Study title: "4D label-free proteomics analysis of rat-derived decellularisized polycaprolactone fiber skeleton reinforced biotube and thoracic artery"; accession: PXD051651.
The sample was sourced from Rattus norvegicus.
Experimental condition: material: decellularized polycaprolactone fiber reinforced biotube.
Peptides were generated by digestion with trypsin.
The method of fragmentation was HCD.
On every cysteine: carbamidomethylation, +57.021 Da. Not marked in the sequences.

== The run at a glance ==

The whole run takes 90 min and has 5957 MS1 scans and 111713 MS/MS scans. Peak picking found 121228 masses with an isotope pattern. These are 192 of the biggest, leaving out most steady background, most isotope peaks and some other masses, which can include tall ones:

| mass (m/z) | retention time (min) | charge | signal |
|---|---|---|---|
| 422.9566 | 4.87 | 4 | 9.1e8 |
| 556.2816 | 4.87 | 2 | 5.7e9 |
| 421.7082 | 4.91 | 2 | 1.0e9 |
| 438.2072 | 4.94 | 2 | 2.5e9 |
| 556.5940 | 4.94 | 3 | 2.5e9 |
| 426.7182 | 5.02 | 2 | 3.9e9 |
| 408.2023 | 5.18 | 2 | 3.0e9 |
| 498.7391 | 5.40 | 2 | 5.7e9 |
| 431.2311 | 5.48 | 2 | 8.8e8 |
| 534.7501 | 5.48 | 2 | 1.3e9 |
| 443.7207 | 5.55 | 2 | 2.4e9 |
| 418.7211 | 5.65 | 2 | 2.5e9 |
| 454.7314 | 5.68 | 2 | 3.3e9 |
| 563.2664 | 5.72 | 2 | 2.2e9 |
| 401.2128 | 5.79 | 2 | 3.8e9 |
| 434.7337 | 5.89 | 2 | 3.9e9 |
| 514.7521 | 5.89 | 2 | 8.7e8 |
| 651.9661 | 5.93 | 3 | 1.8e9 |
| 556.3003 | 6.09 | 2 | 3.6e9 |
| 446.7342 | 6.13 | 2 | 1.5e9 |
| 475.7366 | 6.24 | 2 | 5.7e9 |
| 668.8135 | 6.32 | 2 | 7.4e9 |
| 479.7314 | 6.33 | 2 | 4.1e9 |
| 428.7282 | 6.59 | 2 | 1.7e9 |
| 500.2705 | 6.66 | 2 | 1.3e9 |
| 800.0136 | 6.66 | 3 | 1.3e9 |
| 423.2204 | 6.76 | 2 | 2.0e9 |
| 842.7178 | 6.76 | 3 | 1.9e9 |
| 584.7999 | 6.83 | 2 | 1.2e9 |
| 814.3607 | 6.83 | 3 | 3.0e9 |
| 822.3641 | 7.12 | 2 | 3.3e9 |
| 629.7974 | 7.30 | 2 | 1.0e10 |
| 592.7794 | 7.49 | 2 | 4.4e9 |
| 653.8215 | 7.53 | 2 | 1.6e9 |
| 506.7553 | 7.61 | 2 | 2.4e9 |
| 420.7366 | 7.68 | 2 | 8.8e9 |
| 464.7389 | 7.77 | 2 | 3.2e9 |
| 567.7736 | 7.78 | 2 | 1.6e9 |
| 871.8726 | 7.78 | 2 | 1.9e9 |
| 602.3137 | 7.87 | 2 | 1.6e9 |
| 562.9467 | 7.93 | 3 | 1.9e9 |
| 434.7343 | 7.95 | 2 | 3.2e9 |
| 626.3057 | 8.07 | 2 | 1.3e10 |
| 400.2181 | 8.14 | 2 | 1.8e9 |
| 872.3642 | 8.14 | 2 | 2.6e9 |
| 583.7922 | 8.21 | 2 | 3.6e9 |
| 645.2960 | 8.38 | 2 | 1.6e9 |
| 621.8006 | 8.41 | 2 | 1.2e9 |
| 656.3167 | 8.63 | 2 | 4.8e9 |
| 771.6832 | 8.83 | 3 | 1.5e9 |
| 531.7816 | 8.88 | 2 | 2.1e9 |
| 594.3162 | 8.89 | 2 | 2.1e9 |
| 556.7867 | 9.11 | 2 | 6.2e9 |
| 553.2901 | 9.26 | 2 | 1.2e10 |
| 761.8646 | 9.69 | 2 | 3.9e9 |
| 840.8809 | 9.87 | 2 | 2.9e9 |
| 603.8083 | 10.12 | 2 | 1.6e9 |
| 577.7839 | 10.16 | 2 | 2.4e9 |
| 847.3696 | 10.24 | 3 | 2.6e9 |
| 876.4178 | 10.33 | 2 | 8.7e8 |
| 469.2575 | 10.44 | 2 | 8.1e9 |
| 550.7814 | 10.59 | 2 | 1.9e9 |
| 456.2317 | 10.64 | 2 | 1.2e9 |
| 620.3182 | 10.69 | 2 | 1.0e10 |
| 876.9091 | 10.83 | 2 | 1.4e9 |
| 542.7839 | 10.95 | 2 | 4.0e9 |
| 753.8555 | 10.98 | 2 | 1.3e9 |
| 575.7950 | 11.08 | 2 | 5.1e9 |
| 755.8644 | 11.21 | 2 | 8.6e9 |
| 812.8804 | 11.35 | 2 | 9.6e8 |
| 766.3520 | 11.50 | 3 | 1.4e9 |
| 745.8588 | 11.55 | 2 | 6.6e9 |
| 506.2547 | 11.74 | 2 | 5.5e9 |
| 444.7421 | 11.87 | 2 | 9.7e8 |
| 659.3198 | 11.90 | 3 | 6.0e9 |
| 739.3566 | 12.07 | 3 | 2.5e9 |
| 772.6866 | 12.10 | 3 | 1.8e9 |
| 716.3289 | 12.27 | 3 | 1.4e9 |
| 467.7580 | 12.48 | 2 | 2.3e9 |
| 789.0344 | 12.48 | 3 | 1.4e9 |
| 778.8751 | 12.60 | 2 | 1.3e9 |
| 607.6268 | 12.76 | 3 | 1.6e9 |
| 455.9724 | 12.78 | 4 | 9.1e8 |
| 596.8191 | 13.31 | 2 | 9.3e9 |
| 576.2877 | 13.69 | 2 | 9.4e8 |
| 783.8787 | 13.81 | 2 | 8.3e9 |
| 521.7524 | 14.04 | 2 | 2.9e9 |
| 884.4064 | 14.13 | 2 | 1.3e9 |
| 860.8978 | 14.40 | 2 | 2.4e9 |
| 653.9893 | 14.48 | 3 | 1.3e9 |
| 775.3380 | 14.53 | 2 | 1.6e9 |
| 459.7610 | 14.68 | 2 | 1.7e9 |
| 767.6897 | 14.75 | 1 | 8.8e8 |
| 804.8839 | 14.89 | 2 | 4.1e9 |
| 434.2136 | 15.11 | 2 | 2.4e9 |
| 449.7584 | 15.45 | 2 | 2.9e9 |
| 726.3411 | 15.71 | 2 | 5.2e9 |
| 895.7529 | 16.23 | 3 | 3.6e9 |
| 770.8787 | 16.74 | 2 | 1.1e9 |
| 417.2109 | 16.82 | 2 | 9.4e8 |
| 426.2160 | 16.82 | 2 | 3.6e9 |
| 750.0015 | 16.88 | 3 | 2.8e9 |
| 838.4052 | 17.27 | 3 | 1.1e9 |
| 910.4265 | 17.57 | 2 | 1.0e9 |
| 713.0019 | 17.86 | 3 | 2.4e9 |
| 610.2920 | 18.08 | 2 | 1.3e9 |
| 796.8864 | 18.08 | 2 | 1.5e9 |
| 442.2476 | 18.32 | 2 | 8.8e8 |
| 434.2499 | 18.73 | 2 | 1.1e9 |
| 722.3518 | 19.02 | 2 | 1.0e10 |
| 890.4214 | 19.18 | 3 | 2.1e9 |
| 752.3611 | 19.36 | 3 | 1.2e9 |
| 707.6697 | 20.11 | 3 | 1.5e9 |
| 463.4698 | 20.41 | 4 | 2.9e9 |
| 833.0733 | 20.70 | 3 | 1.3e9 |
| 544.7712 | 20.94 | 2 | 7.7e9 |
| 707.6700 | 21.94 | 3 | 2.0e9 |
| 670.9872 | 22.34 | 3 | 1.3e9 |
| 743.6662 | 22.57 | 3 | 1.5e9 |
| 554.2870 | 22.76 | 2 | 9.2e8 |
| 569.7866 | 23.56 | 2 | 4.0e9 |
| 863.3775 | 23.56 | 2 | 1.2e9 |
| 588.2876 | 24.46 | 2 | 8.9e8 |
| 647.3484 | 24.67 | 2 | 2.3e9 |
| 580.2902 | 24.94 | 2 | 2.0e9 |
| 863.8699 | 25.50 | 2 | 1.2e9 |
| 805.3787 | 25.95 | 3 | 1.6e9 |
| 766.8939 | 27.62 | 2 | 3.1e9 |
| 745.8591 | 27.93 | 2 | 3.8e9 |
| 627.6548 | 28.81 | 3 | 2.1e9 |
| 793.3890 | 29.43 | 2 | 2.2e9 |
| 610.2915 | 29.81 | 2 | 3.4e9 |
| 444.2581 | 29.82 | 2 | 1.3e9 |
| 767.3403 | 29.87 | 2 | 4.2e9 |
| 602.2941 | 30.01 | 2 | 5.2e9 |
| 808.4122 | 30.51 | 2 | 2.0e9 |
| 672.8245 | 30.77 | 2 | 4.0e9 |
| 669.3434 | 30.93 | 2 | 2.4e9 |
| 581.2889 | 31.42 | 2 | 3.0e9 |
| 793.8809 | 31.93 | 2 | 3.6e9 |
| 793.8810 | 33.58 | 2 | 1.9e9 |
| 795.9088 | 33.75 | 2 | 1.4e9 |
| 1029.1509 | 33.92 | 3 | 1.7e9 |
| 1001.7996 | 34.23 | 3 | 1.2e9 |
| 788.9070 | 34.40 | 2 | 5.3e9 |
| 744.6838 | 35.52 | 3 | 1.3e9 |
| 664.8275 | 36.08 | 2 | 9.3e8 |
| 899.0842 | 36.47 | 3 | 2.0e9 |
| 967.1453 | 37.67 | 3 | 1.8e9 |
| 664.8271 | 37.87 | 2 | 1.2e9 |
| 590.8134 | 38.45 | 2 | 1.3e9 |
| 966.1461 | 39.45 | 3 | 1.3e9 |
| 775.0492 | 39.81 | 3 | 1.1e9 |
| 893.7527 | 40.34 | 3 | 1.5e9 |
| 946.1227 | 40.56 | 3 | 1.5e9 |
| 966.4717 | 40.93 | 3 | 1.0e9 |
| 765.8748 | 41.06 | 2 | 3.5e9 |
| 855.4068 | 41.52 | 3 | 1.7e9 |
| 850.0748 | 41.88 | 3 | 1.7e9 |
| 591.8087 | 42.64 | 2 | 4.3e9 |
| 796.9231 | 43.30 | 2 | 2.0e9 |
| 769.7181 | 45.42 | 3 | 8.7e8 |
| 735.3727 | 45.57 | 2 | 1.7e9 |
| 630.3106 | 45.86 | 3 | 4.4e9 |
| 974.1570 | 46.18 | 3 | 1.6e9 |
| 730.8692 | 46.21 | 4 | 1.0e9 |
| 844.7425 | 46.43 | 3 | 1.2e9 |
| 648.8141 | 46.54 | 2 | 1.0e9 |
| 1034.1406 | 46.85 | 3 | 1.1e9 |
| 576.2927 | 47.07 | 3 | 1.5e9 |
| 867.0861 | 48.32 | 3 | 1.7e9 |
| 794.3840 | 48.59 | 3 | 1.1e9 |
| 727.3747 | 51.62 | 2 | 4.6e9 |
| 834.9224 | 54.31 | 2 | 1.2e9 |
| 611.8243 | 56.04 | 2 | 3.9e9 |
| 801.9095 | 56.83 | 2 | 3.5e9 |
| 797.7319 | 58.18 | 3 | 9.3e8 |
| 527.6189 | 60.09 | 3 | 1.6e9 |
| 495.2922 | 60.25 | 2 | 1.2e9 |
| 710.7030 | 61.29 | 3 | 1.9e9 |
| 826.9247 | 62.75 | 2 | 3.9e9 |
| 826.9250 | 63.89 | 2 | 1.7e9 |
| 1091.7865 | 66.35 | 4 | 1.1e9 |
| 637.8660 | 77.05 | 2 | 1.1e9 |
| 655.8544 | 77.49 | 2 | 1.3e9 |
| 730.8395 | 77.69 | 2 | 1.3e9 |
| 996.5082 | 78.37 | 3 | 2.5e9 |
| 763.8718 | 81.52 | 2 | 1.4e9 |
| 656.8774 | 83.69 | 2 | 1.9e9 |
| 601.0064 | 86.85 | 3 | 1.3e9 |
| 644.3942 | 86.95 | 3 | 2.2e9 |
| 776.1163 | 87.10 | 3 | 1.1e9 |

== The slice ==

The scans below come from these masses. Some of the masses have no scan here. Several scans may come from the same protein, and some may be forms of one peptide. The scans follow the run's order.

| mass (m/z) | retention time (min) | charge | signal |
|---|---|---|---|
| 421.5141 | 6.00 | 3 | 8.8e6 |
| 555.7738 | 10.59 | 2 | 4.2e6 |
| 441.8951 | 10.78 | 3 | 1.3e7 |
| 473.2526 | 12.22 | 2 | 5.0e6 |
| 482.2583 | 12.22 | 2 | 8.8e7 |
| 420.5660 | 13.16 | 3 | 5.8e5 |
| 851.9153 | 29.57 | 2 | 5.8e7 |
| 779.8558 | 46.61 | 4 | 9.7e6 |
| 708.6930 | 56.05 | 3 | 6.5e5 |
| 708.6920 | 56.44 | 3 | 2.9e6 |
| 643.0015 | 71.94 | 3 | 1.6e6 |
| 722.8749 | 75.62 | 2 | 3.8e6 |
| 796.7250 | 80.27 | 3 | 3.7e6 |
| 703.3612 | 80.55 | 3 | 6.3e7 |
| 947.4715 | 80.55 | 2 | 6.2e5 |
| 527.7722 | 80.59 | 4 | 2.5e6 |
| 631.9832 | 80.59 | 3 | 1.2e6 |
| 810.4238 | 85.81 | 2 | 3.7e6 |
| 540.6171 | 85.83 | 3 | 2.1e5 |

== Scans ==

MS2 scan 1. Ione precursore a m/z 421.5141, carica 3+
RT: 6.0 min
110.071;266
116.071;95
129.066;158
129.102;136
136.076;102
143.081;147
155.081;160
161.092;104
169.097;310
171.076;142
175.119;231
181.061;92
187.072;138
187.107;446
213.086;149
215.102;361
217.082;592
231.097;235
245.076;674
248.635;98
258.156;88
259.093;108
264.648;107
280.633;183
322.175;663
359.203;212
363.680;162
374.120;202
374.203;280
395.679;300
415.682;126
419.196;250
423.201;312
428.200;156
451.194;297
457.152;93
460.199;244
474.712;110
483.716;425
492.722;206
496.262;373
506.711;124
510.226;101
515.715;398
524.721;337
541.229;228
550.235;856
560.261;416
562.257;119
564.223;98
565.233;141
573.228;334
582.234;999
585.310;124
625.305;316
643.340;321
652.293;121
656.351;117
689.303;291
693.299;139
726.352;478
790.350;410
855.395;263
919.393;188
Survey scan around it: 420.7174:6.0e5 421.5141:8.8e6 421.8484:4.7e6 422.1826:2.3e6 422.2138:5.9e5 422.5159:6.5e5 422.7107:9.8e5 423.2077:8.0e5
Fragment annotation: {"H immonium": 110.071, "y1": 175.119, "a2": 187.107, "b2": 215.102, "y4-CH4SO(2+)": 248.635, "y2-CH4SO": 258.156, "y4(2+)": 280.633, "y3-CH4SO": 359.203, "y6-CH4SO(2+)": 363.680, "internal DEE": 374.120, "y6(2+)": 395.679, "y3": 423.201, "y7-CH4SO(2+)": 428.200, "y7-H2O(2+)": 451.194, "y7(2+)": 460.199, "y8-CH4SO(2+)": 492.722, "y4-CH4SO": 496.262, "y8-H2O(2+)": 515.715, "y8(2+)": 524.721, "y9-CH4SO(2+)": 550.235, "y4": 560.261, "y9-H2O(2+)": 573.228, "y9(2+)": 582.234, "y5-CH4SO": 625.305, "y5": 689.303, "y6-CH4SO": 726.352, "y6": 790.350, "y7-CH4SO": 855.395, "y7": 919.393}
Suggested sequence: VDEETEHTM(ox)R, probability 0.99
Source protein: Collagen type XII alpha 1 chain (Col12a1, A0A0G2KAJ7)

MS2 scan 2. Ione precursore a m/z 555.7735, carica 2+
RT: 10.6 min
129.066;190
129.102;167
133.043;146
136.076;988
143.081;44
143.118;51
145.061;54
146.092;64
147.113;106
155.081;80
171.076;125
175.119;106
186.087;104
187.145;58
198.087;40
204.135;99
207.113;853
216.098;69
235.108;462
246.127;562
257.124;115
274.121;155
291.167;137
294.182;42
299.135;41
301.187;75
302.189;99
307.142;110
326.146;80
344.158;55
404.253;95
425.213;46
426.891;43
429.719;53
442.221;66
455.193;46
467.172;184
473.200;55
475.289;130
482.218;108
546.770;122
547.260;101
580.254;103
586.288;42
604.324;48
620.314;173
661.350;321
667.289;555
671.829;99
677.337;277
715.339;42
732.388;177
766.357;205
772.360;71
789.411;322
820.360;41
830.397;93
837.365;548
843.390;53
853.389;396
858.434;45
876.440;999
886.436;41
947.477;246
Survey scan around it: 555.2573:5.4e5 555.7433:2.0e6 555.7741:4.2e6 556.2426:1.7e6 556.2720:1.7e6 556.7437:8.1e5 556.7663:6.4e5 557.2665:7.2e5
Fragment annotation: {"internal GA": 129.066, "y1-H2O": 129.102, "Y immonium": 136.076, "internal SG": 145.061, "y1": 147.113, "internal GAG": 186.087, "internal ASG-H2O": 198.087, "y2": 204.135, "a2": 207.113, "internal ASG": 216.098, "b2": 235.108, "y3": 291.167, "y4": 404.253, "y10-H2O(2+)": 429.719, "y5": 475.289, "prec-H2O(2+)": 546.770, "prec-NH3(2+)": 547.260, "y6": 604.324, "y7": 661.350, "y8": 732.388, "y9": 789.411, "y10-H2O": 858.434, "y10": 876.440, "y11": 947.477}
Suggested sequence: YASGAGEALSGK, probability 0.99
Source protein: Collagen type XII alpha 1 chain (Col12a1, A0A0G2KAJ7)

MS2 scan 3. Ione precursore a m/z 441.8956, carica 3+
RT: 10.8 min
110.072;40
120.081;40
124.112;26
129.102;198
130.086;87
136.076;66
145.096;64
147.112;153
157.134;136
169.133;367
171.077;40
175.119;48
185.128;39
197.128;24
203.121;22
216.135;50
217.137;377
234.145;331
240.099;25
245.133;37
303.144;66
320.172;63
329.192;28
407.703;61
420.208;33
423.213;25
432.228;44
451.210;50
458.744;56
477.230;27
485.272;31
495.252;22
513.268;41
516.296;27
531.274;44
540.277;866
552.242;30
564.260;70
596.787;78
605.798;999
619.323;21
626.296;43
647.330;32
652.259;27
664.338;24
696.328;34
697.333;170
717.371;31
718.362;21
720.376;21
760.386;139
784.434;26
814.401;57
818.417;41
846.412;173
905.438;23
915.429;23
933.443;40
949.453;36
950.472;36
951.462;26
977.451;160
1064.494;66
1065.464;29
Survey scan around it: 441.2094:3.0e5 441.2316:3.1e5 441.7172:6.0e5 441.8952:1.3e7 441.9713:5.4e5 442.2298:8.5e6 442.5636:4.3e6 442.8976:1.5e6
Fragment annotation: {"y1-H2O": 129.102, "y1-NH3": 130.086, "Y immonium": 136.076, "y1": 147.112, "internal PV-CO": 169.133, "internal PV": 197.128, "y2-H2O": 216.135, "a2": 217.137, "y2": 234.145, "b2": 245.133, "internal YR": 320.172, "y4": 420.208, "internal MYR": 451.210, "y9(2+)": 458.744, "y5": 477.230, "internal YRPV": 516.296, "y10-H2O(2+)": 531.274, "y10(2+)": 540.277, "y6": 564.260, "y11-H2O(2+)": 596.787, "y11(2+)": 605.798, "y8": 760.386}
Suggested sequence: IMYRPVSGGESK, probability 0.99
Source protein: Collagen type XII alpha 1 chain (Col12a1, A0A0G2KAJ7)

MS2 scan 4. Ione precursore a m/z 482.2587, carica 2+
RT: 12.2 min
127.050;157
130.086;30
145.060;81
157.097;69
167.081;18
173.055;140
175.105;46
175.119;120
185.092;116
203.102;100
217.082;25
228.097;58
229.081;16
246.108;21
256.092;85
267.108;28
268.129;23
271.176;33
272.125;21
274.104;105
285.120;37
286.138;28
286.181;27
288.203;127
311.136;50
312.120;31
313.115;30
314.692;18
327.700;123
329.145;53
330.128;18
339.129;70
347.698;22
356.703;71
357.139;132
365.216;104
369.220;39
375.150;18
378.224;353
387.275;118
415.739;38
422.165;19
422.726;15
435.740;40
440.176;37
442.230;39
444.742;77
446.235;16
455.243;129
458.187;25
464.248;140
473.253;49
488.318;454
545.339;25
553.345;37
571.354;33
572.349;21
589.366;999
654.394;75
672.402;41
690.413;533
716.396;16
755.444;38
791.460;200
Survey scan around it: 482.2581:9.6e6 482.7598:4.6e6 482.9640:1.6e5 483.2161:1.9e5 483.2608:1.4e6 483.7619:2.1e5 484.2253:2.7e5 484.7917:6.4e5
Fragment annotation: {"a2": 145.060, "b2": 173.055, "y1": 175.119, "internal TT-H2O": 185.092, "internal TT": 203.102, "internal DT": 217.082, "a3": 246.108, "b3-H2O": 256.092, "y2-NH3": 271.176, "b3": 274.104, "y5-H2O(2+)": 286.181, "y2": 288.203, "b4-H2O": 357.139, "b4": 375.150, "y3": 387.275, "y8-H2O(2+)": 444.742, "b5-H2O": 458.187, "prec-H2O(2+)": 473.253, "y4": 488.318, "y5-H2O": 571.354, "y5": 589.366, "y6-H2O": 672.402, "y6": 690.413, "y7": 791.460}
Suggested sequence: GDTTTTVLR, probability 0.99
Source protein: Collagen type XII alpha 1 chain (Col12a1, A0A0G2KAJ7)

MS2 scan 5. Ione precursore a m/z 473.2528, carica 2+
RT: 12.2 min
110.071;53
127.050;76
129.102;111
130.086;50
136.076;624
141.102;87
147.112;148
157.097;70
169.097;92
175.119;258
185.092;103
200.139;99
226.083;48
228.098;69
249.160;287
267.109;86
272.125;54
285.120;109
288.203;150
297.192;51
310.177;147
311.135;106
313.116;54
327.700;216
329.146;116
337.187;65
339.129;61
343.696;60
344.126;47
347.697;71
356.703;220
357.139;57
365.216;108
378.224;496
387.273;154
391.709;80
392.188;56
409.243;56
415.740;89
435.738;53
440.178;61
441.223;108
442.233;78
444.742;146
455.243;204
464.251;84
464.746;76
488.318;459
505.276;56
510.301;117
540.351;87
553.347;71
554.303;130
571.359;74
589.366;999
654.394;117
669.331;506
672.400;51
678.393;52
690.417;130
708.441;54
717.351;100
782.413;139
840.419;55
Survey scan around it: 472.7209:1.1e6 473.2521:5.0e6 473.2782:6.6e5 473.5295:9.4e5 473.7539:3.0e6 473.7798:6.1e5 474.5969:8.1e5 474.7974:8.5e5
Fragment annotation: {"y1": 175.119, "a3": 228.098, "y2": 288.203, "a4": 329.146, "b4-H2O": 339.129, "b4": 357.139, "y7-H2O(2+)": 378.224, "y3": 387.273, "y8-H2O(2+)": 435.738, "b5-H2O": 440.178, "y8(2+)": 444.742, "prec-H2O(2+)": 464.251, "y4": 488.318, "y5-H2O": 571.359, "y5": 589.366, "y6-H2O": 672.400, "y6": 690.417}
Suggested sequence: GDT(-h2o)TTTVLR, probability 0.45 / GD(-h2o)TTTTVLR, probability 0.25 / GDTT(-h2o)TTVLR, probability 0.15
The peaks do not settle the modification site.
Source protein: Collagen type XII alpha 1 chain (Col12a1, A0A0G2KAJ7)

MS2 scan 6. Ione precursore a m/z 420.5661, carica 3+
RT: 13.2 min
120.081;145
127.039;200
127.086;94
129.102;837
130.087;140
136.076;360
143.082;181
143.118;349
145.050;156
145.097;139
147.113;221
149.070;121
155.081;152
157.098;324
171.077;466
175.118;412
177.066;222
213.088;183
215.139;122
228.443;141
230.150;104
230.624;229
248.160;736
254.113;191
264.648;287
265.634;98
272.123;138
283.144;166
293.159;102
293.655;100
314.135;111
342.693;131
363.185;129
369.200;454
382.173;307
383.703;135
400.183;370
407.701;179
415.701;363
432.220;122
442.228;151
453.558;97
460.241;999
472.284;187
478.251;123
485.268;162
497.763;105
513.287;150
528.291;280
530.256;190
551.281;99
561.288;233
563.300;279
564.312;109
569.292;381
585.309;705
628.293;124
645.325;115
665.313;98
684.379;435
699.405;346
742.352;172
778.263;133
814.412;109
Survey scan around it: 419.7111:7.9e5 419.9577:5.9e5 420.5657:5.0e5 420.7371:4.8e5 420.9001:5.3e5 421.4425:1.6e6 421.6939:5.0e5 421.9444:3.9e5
Fragment annotation: {"y1-H2O": 129.102, "y1-NH3": 130.087, "y1": 147.113, "b2": 230.150, "y4(2+)": 230.624, "y2": 248.160, "internal TPD": 314.135, "y3": 363.185, "y4-H2O": 442.228, "y4": 460.241, "b9-H2O(2+)": 497.763, "y5": 561.288, "b5-NH3": 569.292, "b6": 699.405}
Suggested sequence: KTLENLTPDTK, probability 0.99
Source protein: Collagen type XII alpha 1 chain (Col12a1, A0A0G2KAJ7)

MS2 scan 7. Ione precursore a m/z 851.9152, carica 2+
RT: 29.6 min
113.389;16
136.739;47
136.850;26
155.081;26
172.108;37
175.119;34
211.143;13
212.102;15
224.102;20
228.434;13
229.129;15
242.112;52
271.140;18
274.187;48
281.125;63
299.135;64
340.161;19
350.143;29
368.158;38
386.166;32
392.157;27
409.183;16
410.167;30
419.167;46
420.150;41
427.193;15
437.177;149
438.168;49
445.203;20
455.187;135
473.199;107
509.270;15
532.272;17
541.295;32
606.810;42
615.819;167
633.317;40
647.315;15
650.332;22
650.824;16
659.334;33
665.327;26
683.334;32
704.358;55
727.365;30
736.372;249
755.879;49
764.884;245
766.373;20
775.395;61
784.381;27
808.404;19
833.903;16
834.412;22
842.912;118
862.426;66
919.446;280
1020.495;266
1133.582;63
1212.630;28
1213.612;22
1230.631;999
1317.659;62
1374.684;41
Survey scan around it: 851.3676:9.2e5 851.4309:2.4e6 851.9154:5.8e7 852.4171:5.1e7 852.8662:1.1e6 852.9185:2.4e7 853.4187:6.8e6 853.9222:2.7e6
Fragment annotation: {"internal GP": 155.081, "y1": 175.119, "internal PL": 211.143, "internal GPG": 212.102, "internal SGP-H2O": 224.102, "internal SGP": 242.112, "y2": 274.187, "internal SGPG": 299.135, "b5-H2O": 368.158, "b5": 386.166, "a6": 445.203, "b6-H2O": 455.187, "b6": 473.199, "y4": 532.272, "y12-H2O(2+)": 606.810, "y12(2+)": 615.819, "y5": 633.317, "y13-H2O(2+)": 650.332, "y13-NH3(2+)": 650.824, "y13(2+)": 659.334, "b8-H2O": 665.327, "b8": 683.334, "y6": 704.358, "y15-H2O(2+)": 727.365, "y15(2+)": 736.372, "y16-H2O(2+)": 755.879, "y16(2+)": 764.884, "b9-H2O": 766.373, "y7": 775.395, "b9": 784.381, "y17(2+)": 808.404, "prec-H2O(2+)": 842.912, "y8": 862.426, "y9": 919.446, "y10": 1020.495, "y11": 1133.582, "y12-H2O": 1212.630, "y12-NH3": 1213.612, "y12": 1230.631, "y13": 1317.659, "y14": 1374.684}
Suggested sequence: SSGPGSPLTGSAATEEVR, probability 0.99
Source protein: Collagen type XII alpha 1 chain (Col12a1, A0A0G2KAJ7)

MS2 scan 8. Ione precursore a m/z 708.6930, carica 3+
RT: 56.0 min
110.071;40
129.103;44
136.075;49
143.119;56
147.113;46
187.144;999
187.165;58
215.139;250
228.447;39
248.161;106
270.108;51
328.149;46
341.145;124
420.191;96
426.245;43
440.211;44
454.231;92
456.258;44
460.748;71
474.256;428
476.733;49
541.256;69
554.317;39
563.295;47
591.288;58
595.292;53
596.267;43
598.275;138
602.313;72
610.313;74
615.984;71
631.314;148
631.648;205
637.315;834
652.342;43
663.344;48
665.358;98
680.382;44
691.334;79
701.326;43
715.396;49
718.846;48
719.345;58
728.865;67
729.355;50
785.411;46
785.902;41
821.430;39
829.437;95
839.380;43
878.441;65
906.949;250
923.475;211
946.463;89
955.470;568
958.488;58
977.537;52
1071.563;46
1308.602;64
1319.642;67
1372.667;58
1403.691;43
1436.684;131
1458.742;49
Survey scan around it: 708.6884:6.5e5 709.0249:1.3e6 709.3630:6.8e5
Fragment annotation: {"H immonium": 110.071, "y1-H2O": 129.103, "y1": 147.113, "a2": 187.144, "b2": 215.139, "y2": 248.161, "internal PGD": 270.108, "internal PET": 328.149, "internal PGDA": 341.145, "internal PGDAI": 454.231, "y4": 474.256, "internal PGDAIH": 591.288, "y5": 602.313, "y17(3+)": 637.315, "y6": 715.396, "y12(2+)": 728.865, "y13(2+)": 785.411, "y7": 829.437, "y15(2+)": 878.441, "y16(2+)": 906.949, "y17-CH4SO(2+)": 923.475, "y17-H2O(2+)": 946.463, "y17(2+)": 955.470, "y8": 958.488, "y9": 1071.563, "y11": 1319.642}
Suggested sequence: TLPGDAIHTM(ox)IENLQPETK, probability 0.99
Source protein: Collagen type XII alpha 1 chain (Col12a1, A0A0G2KAJ7)

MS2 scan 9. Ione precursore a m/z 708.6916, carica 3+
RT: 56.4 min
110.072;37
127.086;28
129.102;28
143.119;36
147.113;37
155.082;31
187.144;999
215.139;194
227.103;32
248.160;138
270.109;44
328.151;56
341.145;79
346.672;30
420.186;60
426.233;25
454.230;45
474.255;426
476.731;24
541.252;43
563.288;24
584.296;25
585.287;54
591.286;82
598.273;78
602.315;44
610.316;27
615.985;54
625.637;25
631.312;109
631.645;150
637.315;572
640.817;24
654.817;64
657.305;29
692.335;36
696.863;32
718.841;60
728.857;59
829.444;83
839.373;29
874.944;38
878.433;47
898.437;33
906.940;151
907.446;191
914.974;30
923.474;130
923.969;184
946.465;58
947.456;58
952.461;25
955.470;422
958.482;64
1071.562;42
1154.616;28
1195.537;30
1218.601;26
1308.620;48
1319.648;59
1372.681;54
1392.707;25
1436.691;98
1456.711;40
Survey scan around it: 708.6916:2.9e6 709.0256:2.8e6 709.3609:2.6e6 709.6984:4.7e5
The same precursor as scan 8 and at about the same time. Recurring here: that scan's y8, y9, y11, y12(2+), y15(2+), y16(2+), y17(2+) and y17(3+).
Fragment annotation: {"H immonium": 110.072, "internal PG-CO": 127.086, "y1-H2O": 129.102, "y1": 147.113, "internal PG": 155.082, "a2": 187.144, "b2": 215.139, "internal PE": 227.103, "y2": 248.160, "internal PGD": 270.109, "internal PET": 328.151, "internal PGDA": 341.145, "internal PGDAI": 454.230, "y4": 474.255, "y5-NH3": 585.287, "internal PGDAIH": 591.286, "y5": 602.315, "y17(3+)": 637.315, "y12-CH4SO(2+)": 696.863, "y12(2+)": 728.857, "y7": 829.444, "y16-CH4SO(2+)": 874.944, "y15(2+)": 878.433, "y16-NH3(2+)": 898.437, "y16(2+)": 906.940, "y16(2+) isotope": 907.446, "y17-CH4SO(2+)": 923.474, "y17-CH4SO(2+) isotope": 923.969, "y17-H2O(2+)": 946.465, "y17(2+)": 955.470, "y8": 958.482, "y9": 1071.562, "y10": 1218.601, "y11": 1319.648, "y12-CH4SO": 1392.707, "y12": 1456.711}
Suggested sequence: TLPGDAIHTM(ox)IENLQPETK, probability 0.99
Source protein: Collagen type XII alpha 1 chain (Col12a1, A0A0G2KAJ7)

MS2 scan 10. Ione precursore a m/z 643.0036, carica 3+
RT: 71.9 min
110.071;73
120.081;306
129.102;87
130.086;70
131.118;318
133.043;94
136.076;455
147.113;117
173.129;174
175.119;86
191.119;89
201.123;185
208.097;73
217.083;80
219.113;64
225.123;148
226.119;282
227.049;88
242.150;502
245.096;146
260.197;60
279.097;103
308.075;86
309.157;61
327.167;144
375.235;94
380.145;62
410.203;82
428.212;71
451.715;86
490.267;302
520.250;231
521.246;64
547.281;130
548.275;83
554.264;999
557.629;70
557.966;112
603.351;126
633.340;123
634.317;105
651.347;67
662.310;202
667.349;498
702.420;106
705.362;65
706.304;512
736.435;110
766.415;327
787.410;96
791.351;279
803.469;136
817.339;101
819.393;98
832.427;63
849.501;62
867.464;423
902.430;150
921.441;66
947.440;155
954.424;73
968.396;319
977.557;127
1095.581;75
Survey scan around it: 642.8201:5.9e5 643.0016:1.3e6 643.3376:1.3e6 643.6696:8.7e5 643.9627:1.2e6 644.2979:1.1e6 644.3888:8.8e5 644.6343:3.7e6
Fragment annotation: {"y1-H2O": 129.102, "y1-NH3": 130.086, "Y immonium": 136.076, "y1": 147.113, "b2-NH3": 225.123, "b2": 242.150, "internal PQT-H2O": 309.157, "internal PQT": 327.167, "internal TYD": 380.145, "internal PQTT": 428.212, "y4-CH4SO": 490.267, "internal LPM(ox)Y": 521.246, "y4": 554.264, "y5-CH4SO": 603.351, "b6-H2O": 651.347, "y5": 667.349, "y6-CH4SO": 702.420, "internal PQTTYD": 706.304, "y6": 766.415, "y7-CH4SO": 803.469, "b7": 832.427, "y7": 867.464, "b8": 947.440, "y9": 1095.581}
Suggested sequence: LQPQTTYDITVLPM(ox)YK, probability 0.99
Source protein: Collagen type XII alpha 1 chain (Col12a1, A0A0G2KAJ7)

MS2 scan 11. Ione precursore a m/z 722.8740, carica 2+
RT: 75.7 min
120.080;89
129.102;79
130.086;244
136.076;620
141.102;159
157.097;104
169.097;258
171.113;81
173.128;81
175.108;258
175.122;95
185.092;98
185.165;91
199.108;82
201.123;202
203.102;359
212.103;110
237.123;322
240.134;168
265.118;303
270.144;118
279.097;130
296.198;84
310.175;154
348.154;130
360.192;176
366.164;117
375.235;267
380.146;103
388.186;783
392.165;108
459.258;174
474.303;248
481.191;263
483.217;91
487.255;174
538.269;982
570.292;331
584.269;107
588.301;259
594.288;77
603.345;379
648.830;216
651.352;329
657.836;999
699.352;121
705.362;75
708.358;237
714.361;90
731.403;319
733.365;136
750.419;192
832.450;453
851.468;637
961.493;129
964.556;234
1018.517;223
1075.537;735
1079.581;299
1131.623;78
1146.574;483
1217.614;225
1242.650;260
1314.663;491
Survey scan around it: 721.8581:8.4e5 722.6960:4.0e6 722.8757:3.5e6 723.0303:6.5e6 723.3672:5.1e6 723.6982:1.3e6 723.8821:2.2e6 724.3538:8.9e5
Fragment annotation: {"y1-H2O": 129.102, "y1-NH3": 130.086, "Y immonium": 136.076, "a2": 175.108, "b2-H2O": 185.092, "b2": 203.102, "y2": 310.175, "b3-H2O": 348.154, "b3": 366.164, "internal TYD": 380.146, "internal PMY": 392.165, "b4": 481.191, "y4": 538.269, "y5": 651.352, "prec-NH3(2+)": 714.361, "y6": 750.419, "y7": 851.468, "y8": 964.556, "y9": 1079.581, "y10": 1242.650}
Suggested sequence: TTYDITVLPMYK, probability 0.99
Source protein: Collagen type XII alpha 1 chain (Col12a1, A0A0G2KAJ7)

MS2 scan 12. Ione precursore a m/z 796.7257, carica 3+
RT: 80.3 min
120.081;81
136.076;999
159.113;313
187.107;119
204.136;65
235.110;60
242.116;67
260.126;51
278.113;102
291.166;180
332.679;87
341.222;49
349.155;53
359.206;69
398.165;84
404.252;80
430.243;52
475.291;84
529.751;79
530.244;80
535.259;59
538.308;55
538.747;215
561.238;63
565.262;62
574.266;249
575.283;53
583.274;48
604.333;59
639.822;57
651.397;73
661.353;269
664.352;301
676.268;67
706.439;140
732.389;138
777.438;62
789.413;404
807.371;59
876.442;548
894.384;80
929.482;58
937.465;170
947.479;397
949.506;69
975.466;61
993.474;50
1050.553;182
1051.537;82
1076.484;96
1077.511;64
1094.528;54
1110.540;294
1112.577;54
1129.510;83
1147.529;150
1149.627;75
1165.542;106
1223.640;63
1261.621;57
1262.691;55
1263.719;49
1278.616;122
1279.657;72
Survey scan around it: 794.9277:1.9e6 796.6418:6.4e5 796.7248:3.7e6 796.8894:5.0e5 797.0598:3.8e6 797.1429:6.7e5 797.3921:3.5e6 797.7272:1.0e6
Against scan 2, the neutral mass is about 1277.62 Da heavier. Recurring here: scan 2's y4, y5, y6, y7, y8, y9, y10 and y11.
Fragment annotation: {"Y immonium": 136.076, "y2-NH3": 187.107, "y2": 204.136, "internal YA": 235.110, "a3": 260.126, "y3": 291.166, "b4-H2O": 398.165, "y4": 404.252, "y5": 475.291, "b5-H2O": 561.238, "y6": 604.333, "y7": 661.353, "b6-H2O": 676.268, "y8": 732.389, "y9": 789.413, "y10": 876.442, "b8": 894.384, "y11-H2O": 929.482, "y11": 947.479, "b10-H2O": 1076.484, "y12": 1110.540, "b11-H2O": 1147.529, "b11": 1165.542, "y13": 1223.640, "b12": 1278.616}
Suggested sequence: EGTQYDLSVTALYASGAGEALSGK, probability 0.99
Source protein: Collagen type XII alpha 1 chain (Col12a1, A0A0G2KAJ7)

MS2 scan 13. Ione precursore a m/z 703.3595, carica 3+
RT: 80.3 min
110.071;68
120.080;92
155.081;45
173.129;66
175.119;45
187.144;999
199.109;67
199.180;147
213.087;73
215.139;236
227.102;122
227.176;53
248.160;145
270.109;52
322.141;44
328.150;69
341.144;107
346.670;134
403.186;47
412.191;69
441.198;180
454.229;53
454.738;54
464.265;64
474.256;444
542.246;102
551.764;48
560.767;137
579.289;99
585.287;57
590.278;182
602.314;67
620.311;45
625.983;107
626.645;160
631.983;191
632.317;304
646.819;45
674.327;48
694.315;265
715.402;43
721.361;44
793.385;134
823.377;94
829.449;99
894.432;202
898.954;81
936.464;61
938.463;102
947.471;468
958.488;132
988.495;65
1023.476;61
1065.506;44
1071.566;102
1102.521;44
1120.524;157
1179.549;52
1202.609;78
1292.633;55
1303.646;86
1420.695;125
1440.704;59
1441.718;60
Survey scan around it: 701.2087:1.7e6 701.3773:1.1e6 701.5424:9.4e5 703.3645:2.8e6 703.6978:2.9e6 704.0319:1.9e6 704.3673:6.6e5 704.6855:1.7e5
Against scan 9, this peptide measures about 16.00 Da lighter. The peaks in common include scan 9's b2, y2, y4, y5, y7, y8 and y9. Shifted by that mass, divided by the ion's charge: scan 9's y10 to 1202.609, y11 to 1303.646, y12 to 1440.704, y16(2+) to 898.954, y17(2+) to 947.471.
Fragment annotation: {"H immonium": 110.071, "internal PG": 155.081, "a2": 187.144, "internal PE-CO": 199.109, "b2": 215.139, "internal PE": 227.102, "y2": 248.160, "internal PGD": 270.109, "internal PET": 328.150, "internal PGDA": 341.144, "internal PGDAI": 454.229, "y4": 474.256, "y5-NH3": 585.287, "y5": 602.314, "y17(3+)": 631.983, "y17(3+) isotope": 632.317, "y6": 715.402, "y7": 829.449, "y16(2+)": 898.954, "y17-H2O(2+)": 938.463, "y17(2+)": 947.471, "y8": 958.488, "y9": 1071.566, "y10": 1202.609, "y11": 1303.646, "y12": 1440.704, "y12 isotope": 1441.718}
Suggested sequence: TLPGDAIHTMIENLQPETK, probability 0.99
Source protein: Collagen type XII alpha 1 chain (Col12a1, A0A0G2KAJ7)

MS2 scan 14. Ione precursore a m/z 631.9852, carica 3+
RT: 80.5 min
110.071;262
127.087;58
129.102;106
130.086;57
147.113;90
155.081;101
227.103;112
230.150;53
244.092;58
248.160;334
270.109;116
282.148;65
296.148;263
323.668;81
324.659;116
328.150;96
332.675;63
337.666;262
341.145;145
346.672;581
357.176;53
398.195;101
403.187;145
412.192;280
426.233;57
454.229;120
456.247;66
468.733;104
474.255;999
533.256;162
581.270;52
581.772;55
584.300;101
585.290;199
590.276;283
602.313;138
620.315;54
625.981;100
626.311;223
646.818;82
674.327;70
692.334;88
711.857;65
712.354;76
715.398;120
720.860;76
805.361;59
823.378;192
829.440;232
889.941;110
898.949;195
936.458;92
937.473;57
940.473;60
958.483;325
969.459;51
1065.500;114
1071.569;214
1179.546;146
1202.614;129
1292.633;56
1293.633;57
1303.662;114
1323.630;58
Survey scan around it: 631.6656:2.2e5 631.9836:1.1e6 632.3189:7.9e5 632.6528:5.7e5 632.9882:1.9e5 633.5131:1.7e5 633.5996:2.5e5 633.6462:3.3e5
Compared with scan 13, the neutral mass is about 214.12 Da lighter. Recurring here: that scan's y5, y6, y7, y8, y9, y10, y11 and y16(2+).
Fragment annotation: {"H immonium": 110.071, "a2": 127.087, "y1-H2O": 129.102, "y1-NH3": 130.086, "y1": 147.113, "b2": 155.081, "internal PE": 227.103, "y2-H2O": 230.150, "internal EN": 244.092, "y2": 248.160, "b3": 270.109, "b6(2+)": 296.148, "internal PET": 328.150, "b7-H2O(2+)": 337.666, "b4": 341.145, "b7(2+)": 346.672, "internal IEN": 357.176, "b8-H2O(2+)": 403.187, "b8(2+)": 412.192, "a5": 426.233, "b5": 454.229, "y4-H2O": 456.247, "b9(2+)": 468.733, "y4": 474.255, "b10(2+)": 533.256, "b11-H2O(2+)": 581.270, "b11-H2O(2+) isotope": 581.772, "y5-H2O": 584.300, "y5-NH3": 585.290, "b11(2+)": 590.276, "y5": 602.313, "prec-H2O(3+)": 625.981, "prec-NH3(3+)": 626.311, "b12(2+)": 646.818, "b7-H2O": 674.327, "b7": 692.334, "y12-H2O(2+)": 711.857, "y12-NH3(2+)": 712.354, "y6": 715.398, "y12(2+)": 720.860, "b8-H2O": 805.361, "b8": 823.378, "y7": 829.440, "y16-H2O(2+)": 889.941, "y16(2+)": 898.949, "b9": 936.458, "y8-H2O": 940.473, "y8": 958.483, "b10": 1065.500, "y9": 1071.569, "b11": 1179.546, "y10": 1202.614, "b12": 1292.633, "b12 isotope": 1293.633, "y11": 1303.662}
Suggested sequence: PGDAIHTMIENLQPETK, probability 0.99
Source protein: Collagen type XII alpha 1 chain (Col12a1, A0A0G2KAJ7)

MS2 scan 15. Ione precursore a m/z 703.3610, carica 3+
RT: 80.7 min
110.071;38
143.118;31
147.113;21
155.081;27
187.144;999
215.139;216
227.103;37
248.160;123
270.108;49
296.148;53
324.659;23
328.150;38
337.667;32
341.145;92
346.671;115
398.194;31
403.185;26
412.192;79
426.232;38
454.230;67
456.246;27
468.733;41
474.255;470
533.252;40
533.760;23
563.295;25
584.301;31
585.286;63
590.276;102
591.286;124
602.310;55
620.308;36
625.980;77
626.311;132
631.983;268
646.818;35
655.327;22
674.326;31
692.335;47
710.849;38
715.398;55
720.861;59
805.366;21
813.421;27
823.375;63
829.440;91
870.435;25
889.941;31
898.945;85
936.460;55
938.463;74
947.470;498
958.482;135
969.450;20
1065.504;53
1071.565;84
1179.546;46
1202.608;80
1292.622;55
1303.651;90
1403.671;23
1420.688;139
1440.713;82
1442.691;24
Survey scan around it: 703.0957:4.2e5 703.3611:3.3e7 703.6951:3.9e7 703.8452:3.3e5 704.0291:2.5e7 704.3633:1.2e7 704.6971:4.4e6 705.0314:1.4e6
Same precursor as scan 13 and at about the same time. The peaks in common include that scan's y8, y9, y10, y11, y12, y16(2+), y17(2+) and y17(3+).
Fragment annotation: {"H immonium": 110.071, "y1": 147.113, "internal PG": 155.081, "a2": 187.144, "b2": 215.139, "internal PE": 227.103, "y2": 248.160, "internal PGD": 270.108, "internal PET": 328.150, "internal PGDA": 341.145, "internal PGDAI": 454.230, "y4-H2O": 456.246, "y4": 474.255, "y5-H2O": 584.301, "y5-NH3": 585.286, "internal PGDAIH": 591.286, "y5": 602.310, "y17(3+)": 631.983, "y6": 715.398, "y12(2+)": 720.861, "y7": 829.440, "y15(2+)": 870.435, "y16-H2O(2+)": 889.941, "y16(2+)": 898.945, "y17-H2O(2+)": 938.463, "y17(2+)": 947.470, "y8": 958.482, "y9": 1071.565, "y10": 1202.608, "y11": 1303.651, "y12": 1440.713}
Suggested sequence: TLPGDAIHTMIENLQPETK, probability 0.99
Source protein: Collagen type XII alpha 1 chain (Col12a1, A0A0G2KAJ7)

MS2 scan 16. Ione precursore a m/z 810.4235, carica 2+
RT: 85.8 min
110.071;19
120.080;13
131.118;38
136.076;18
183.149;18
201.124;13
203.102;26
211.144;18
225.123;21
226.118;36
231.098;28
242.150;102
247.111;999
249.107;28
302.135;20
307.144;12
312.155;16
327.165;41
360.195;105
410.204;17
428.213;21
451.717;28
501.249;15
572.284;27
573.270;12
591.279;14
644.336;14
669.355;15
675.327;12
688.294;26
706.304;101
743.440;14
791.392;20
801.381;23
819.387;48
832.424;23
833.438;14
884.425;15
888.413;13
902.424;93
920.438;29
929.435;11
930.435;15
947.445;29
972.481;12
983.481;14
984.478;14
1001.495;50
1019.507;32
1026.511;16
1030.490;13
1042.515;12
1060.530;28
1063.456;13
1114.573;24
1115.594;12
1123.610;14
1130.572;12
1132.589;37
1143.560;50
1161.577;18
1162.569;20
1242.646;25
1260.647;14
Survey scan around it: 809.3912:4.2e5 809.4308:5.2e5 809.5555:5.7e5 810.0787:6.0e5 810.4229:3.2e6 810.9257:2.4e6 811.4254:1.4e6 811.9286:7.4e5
Relative to scan 10, the neutral mass is about 307.16 Da lighter. Shared peaks include scan 10's b2, b7 and b8. Shifted by that mass: scan 10's y4 to 247.111 (y2 here), y5 to 360.195 (y3 here).
Fragment annotation: {"Y immonium": 136.076, "internal LP-CO": 183.149, "internal TV": 201.124, "internal TT": 203.102, "internal LP": 211.144, "b2-NH3": 225.123, "internal QP": 226.118, "b2": 242.150, "y2": 247.111, "internal PQT": 327.165, "y3": 360.195, "internal PQTT": 428.213, "internal PQTTY": 591.279, "b6": 669.355, "internal PQTTYD": 706.304, "b7": 832.424, "b8-H2O": 929.435, "b8": 947.445, "b9-H2O": 1042.515, "b9": 1060.530, "b10-H2O": 1143.560, "b10": 1161.577, "b11-H2O": 1242.646, "b11": 1260.647}
Suggested sequence: LQPQTTYDITVLPM, probability 0.99
Source protein: Collagen type XII alpha 1 chain (Col12a1, A0A0G2KAJ7)

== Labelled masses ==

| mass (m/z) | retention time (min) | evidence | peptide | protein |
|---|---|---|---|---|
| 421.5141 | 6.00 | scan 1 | VDEETEHTM(ox)R | Col12a1 |
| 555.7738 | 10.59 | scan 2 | YASGAGEALSGK | Col12a1 |
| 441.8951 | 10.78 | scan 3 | IMYRPVSGGESK | Col12a1 |
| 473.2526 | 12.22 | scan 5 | GDT(-h2o)TTTVLR (site uncertain) | Col12a1 |
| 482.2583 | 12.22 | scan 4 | GDTTTTVLR | Col12a1 |
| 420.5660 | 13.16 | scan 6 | KTLENLTPDTK | Col12a1 |
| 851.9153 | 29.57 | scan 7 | SSGPGSPLTGSAATEEVR | Col12a1 |
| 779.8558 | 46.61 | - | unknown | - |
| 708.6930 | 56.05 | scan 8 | TLPGDAIHTM(ox)IENLQPETK | Col12a1 |
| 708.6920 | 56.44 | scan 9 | TLPGDAIHTM(ox)IENLQPETK | Col12a1 |
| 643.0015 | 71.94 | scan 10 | LQPQTTYDITVLPM(ox)YK | Col12a1 |
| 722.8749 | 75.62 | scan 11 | TTYDITVLPMYK | Col12a1 |
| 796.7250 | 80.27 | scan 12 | EGTQYDLSVTALYASGAGEALSGK | Col12a1 |
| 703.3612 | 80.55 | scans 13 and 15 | TLPGDAIHTMIENLQPETK | Col12a1 |
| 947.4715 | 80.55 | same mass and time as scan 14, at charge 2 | PGDAIHTMIENLQPETK | Col12a1 |
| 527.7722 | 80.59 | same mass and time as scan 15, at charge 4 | TLPGDAIHTMIENLQPETK | Col12a1 |
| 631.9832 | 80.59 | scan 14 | PGDAIHTMIENLQPETK | Col12a1 |
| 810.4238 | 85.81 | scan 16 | LQPQTTYDITVLPM | Col12a1 |
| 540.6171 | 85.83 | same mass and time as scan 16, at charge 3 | LQPQTTYDITVLPM | Col12a1 |

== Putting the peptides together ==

- Scans 1, 2, 3, 4, 5, 6, 7, 8, 9, 10, 11, 12, 13, 14, 15 and 16: 12 peptides of Collagen type XII alpha 1 chain (Col12a1, A0A0G2KAJ7). These scans cover residues 755-766, 777-787, 797-814, 863-871, 875-898, 952-970, 1004-1013 and 1055-1070 of its 3064 residues.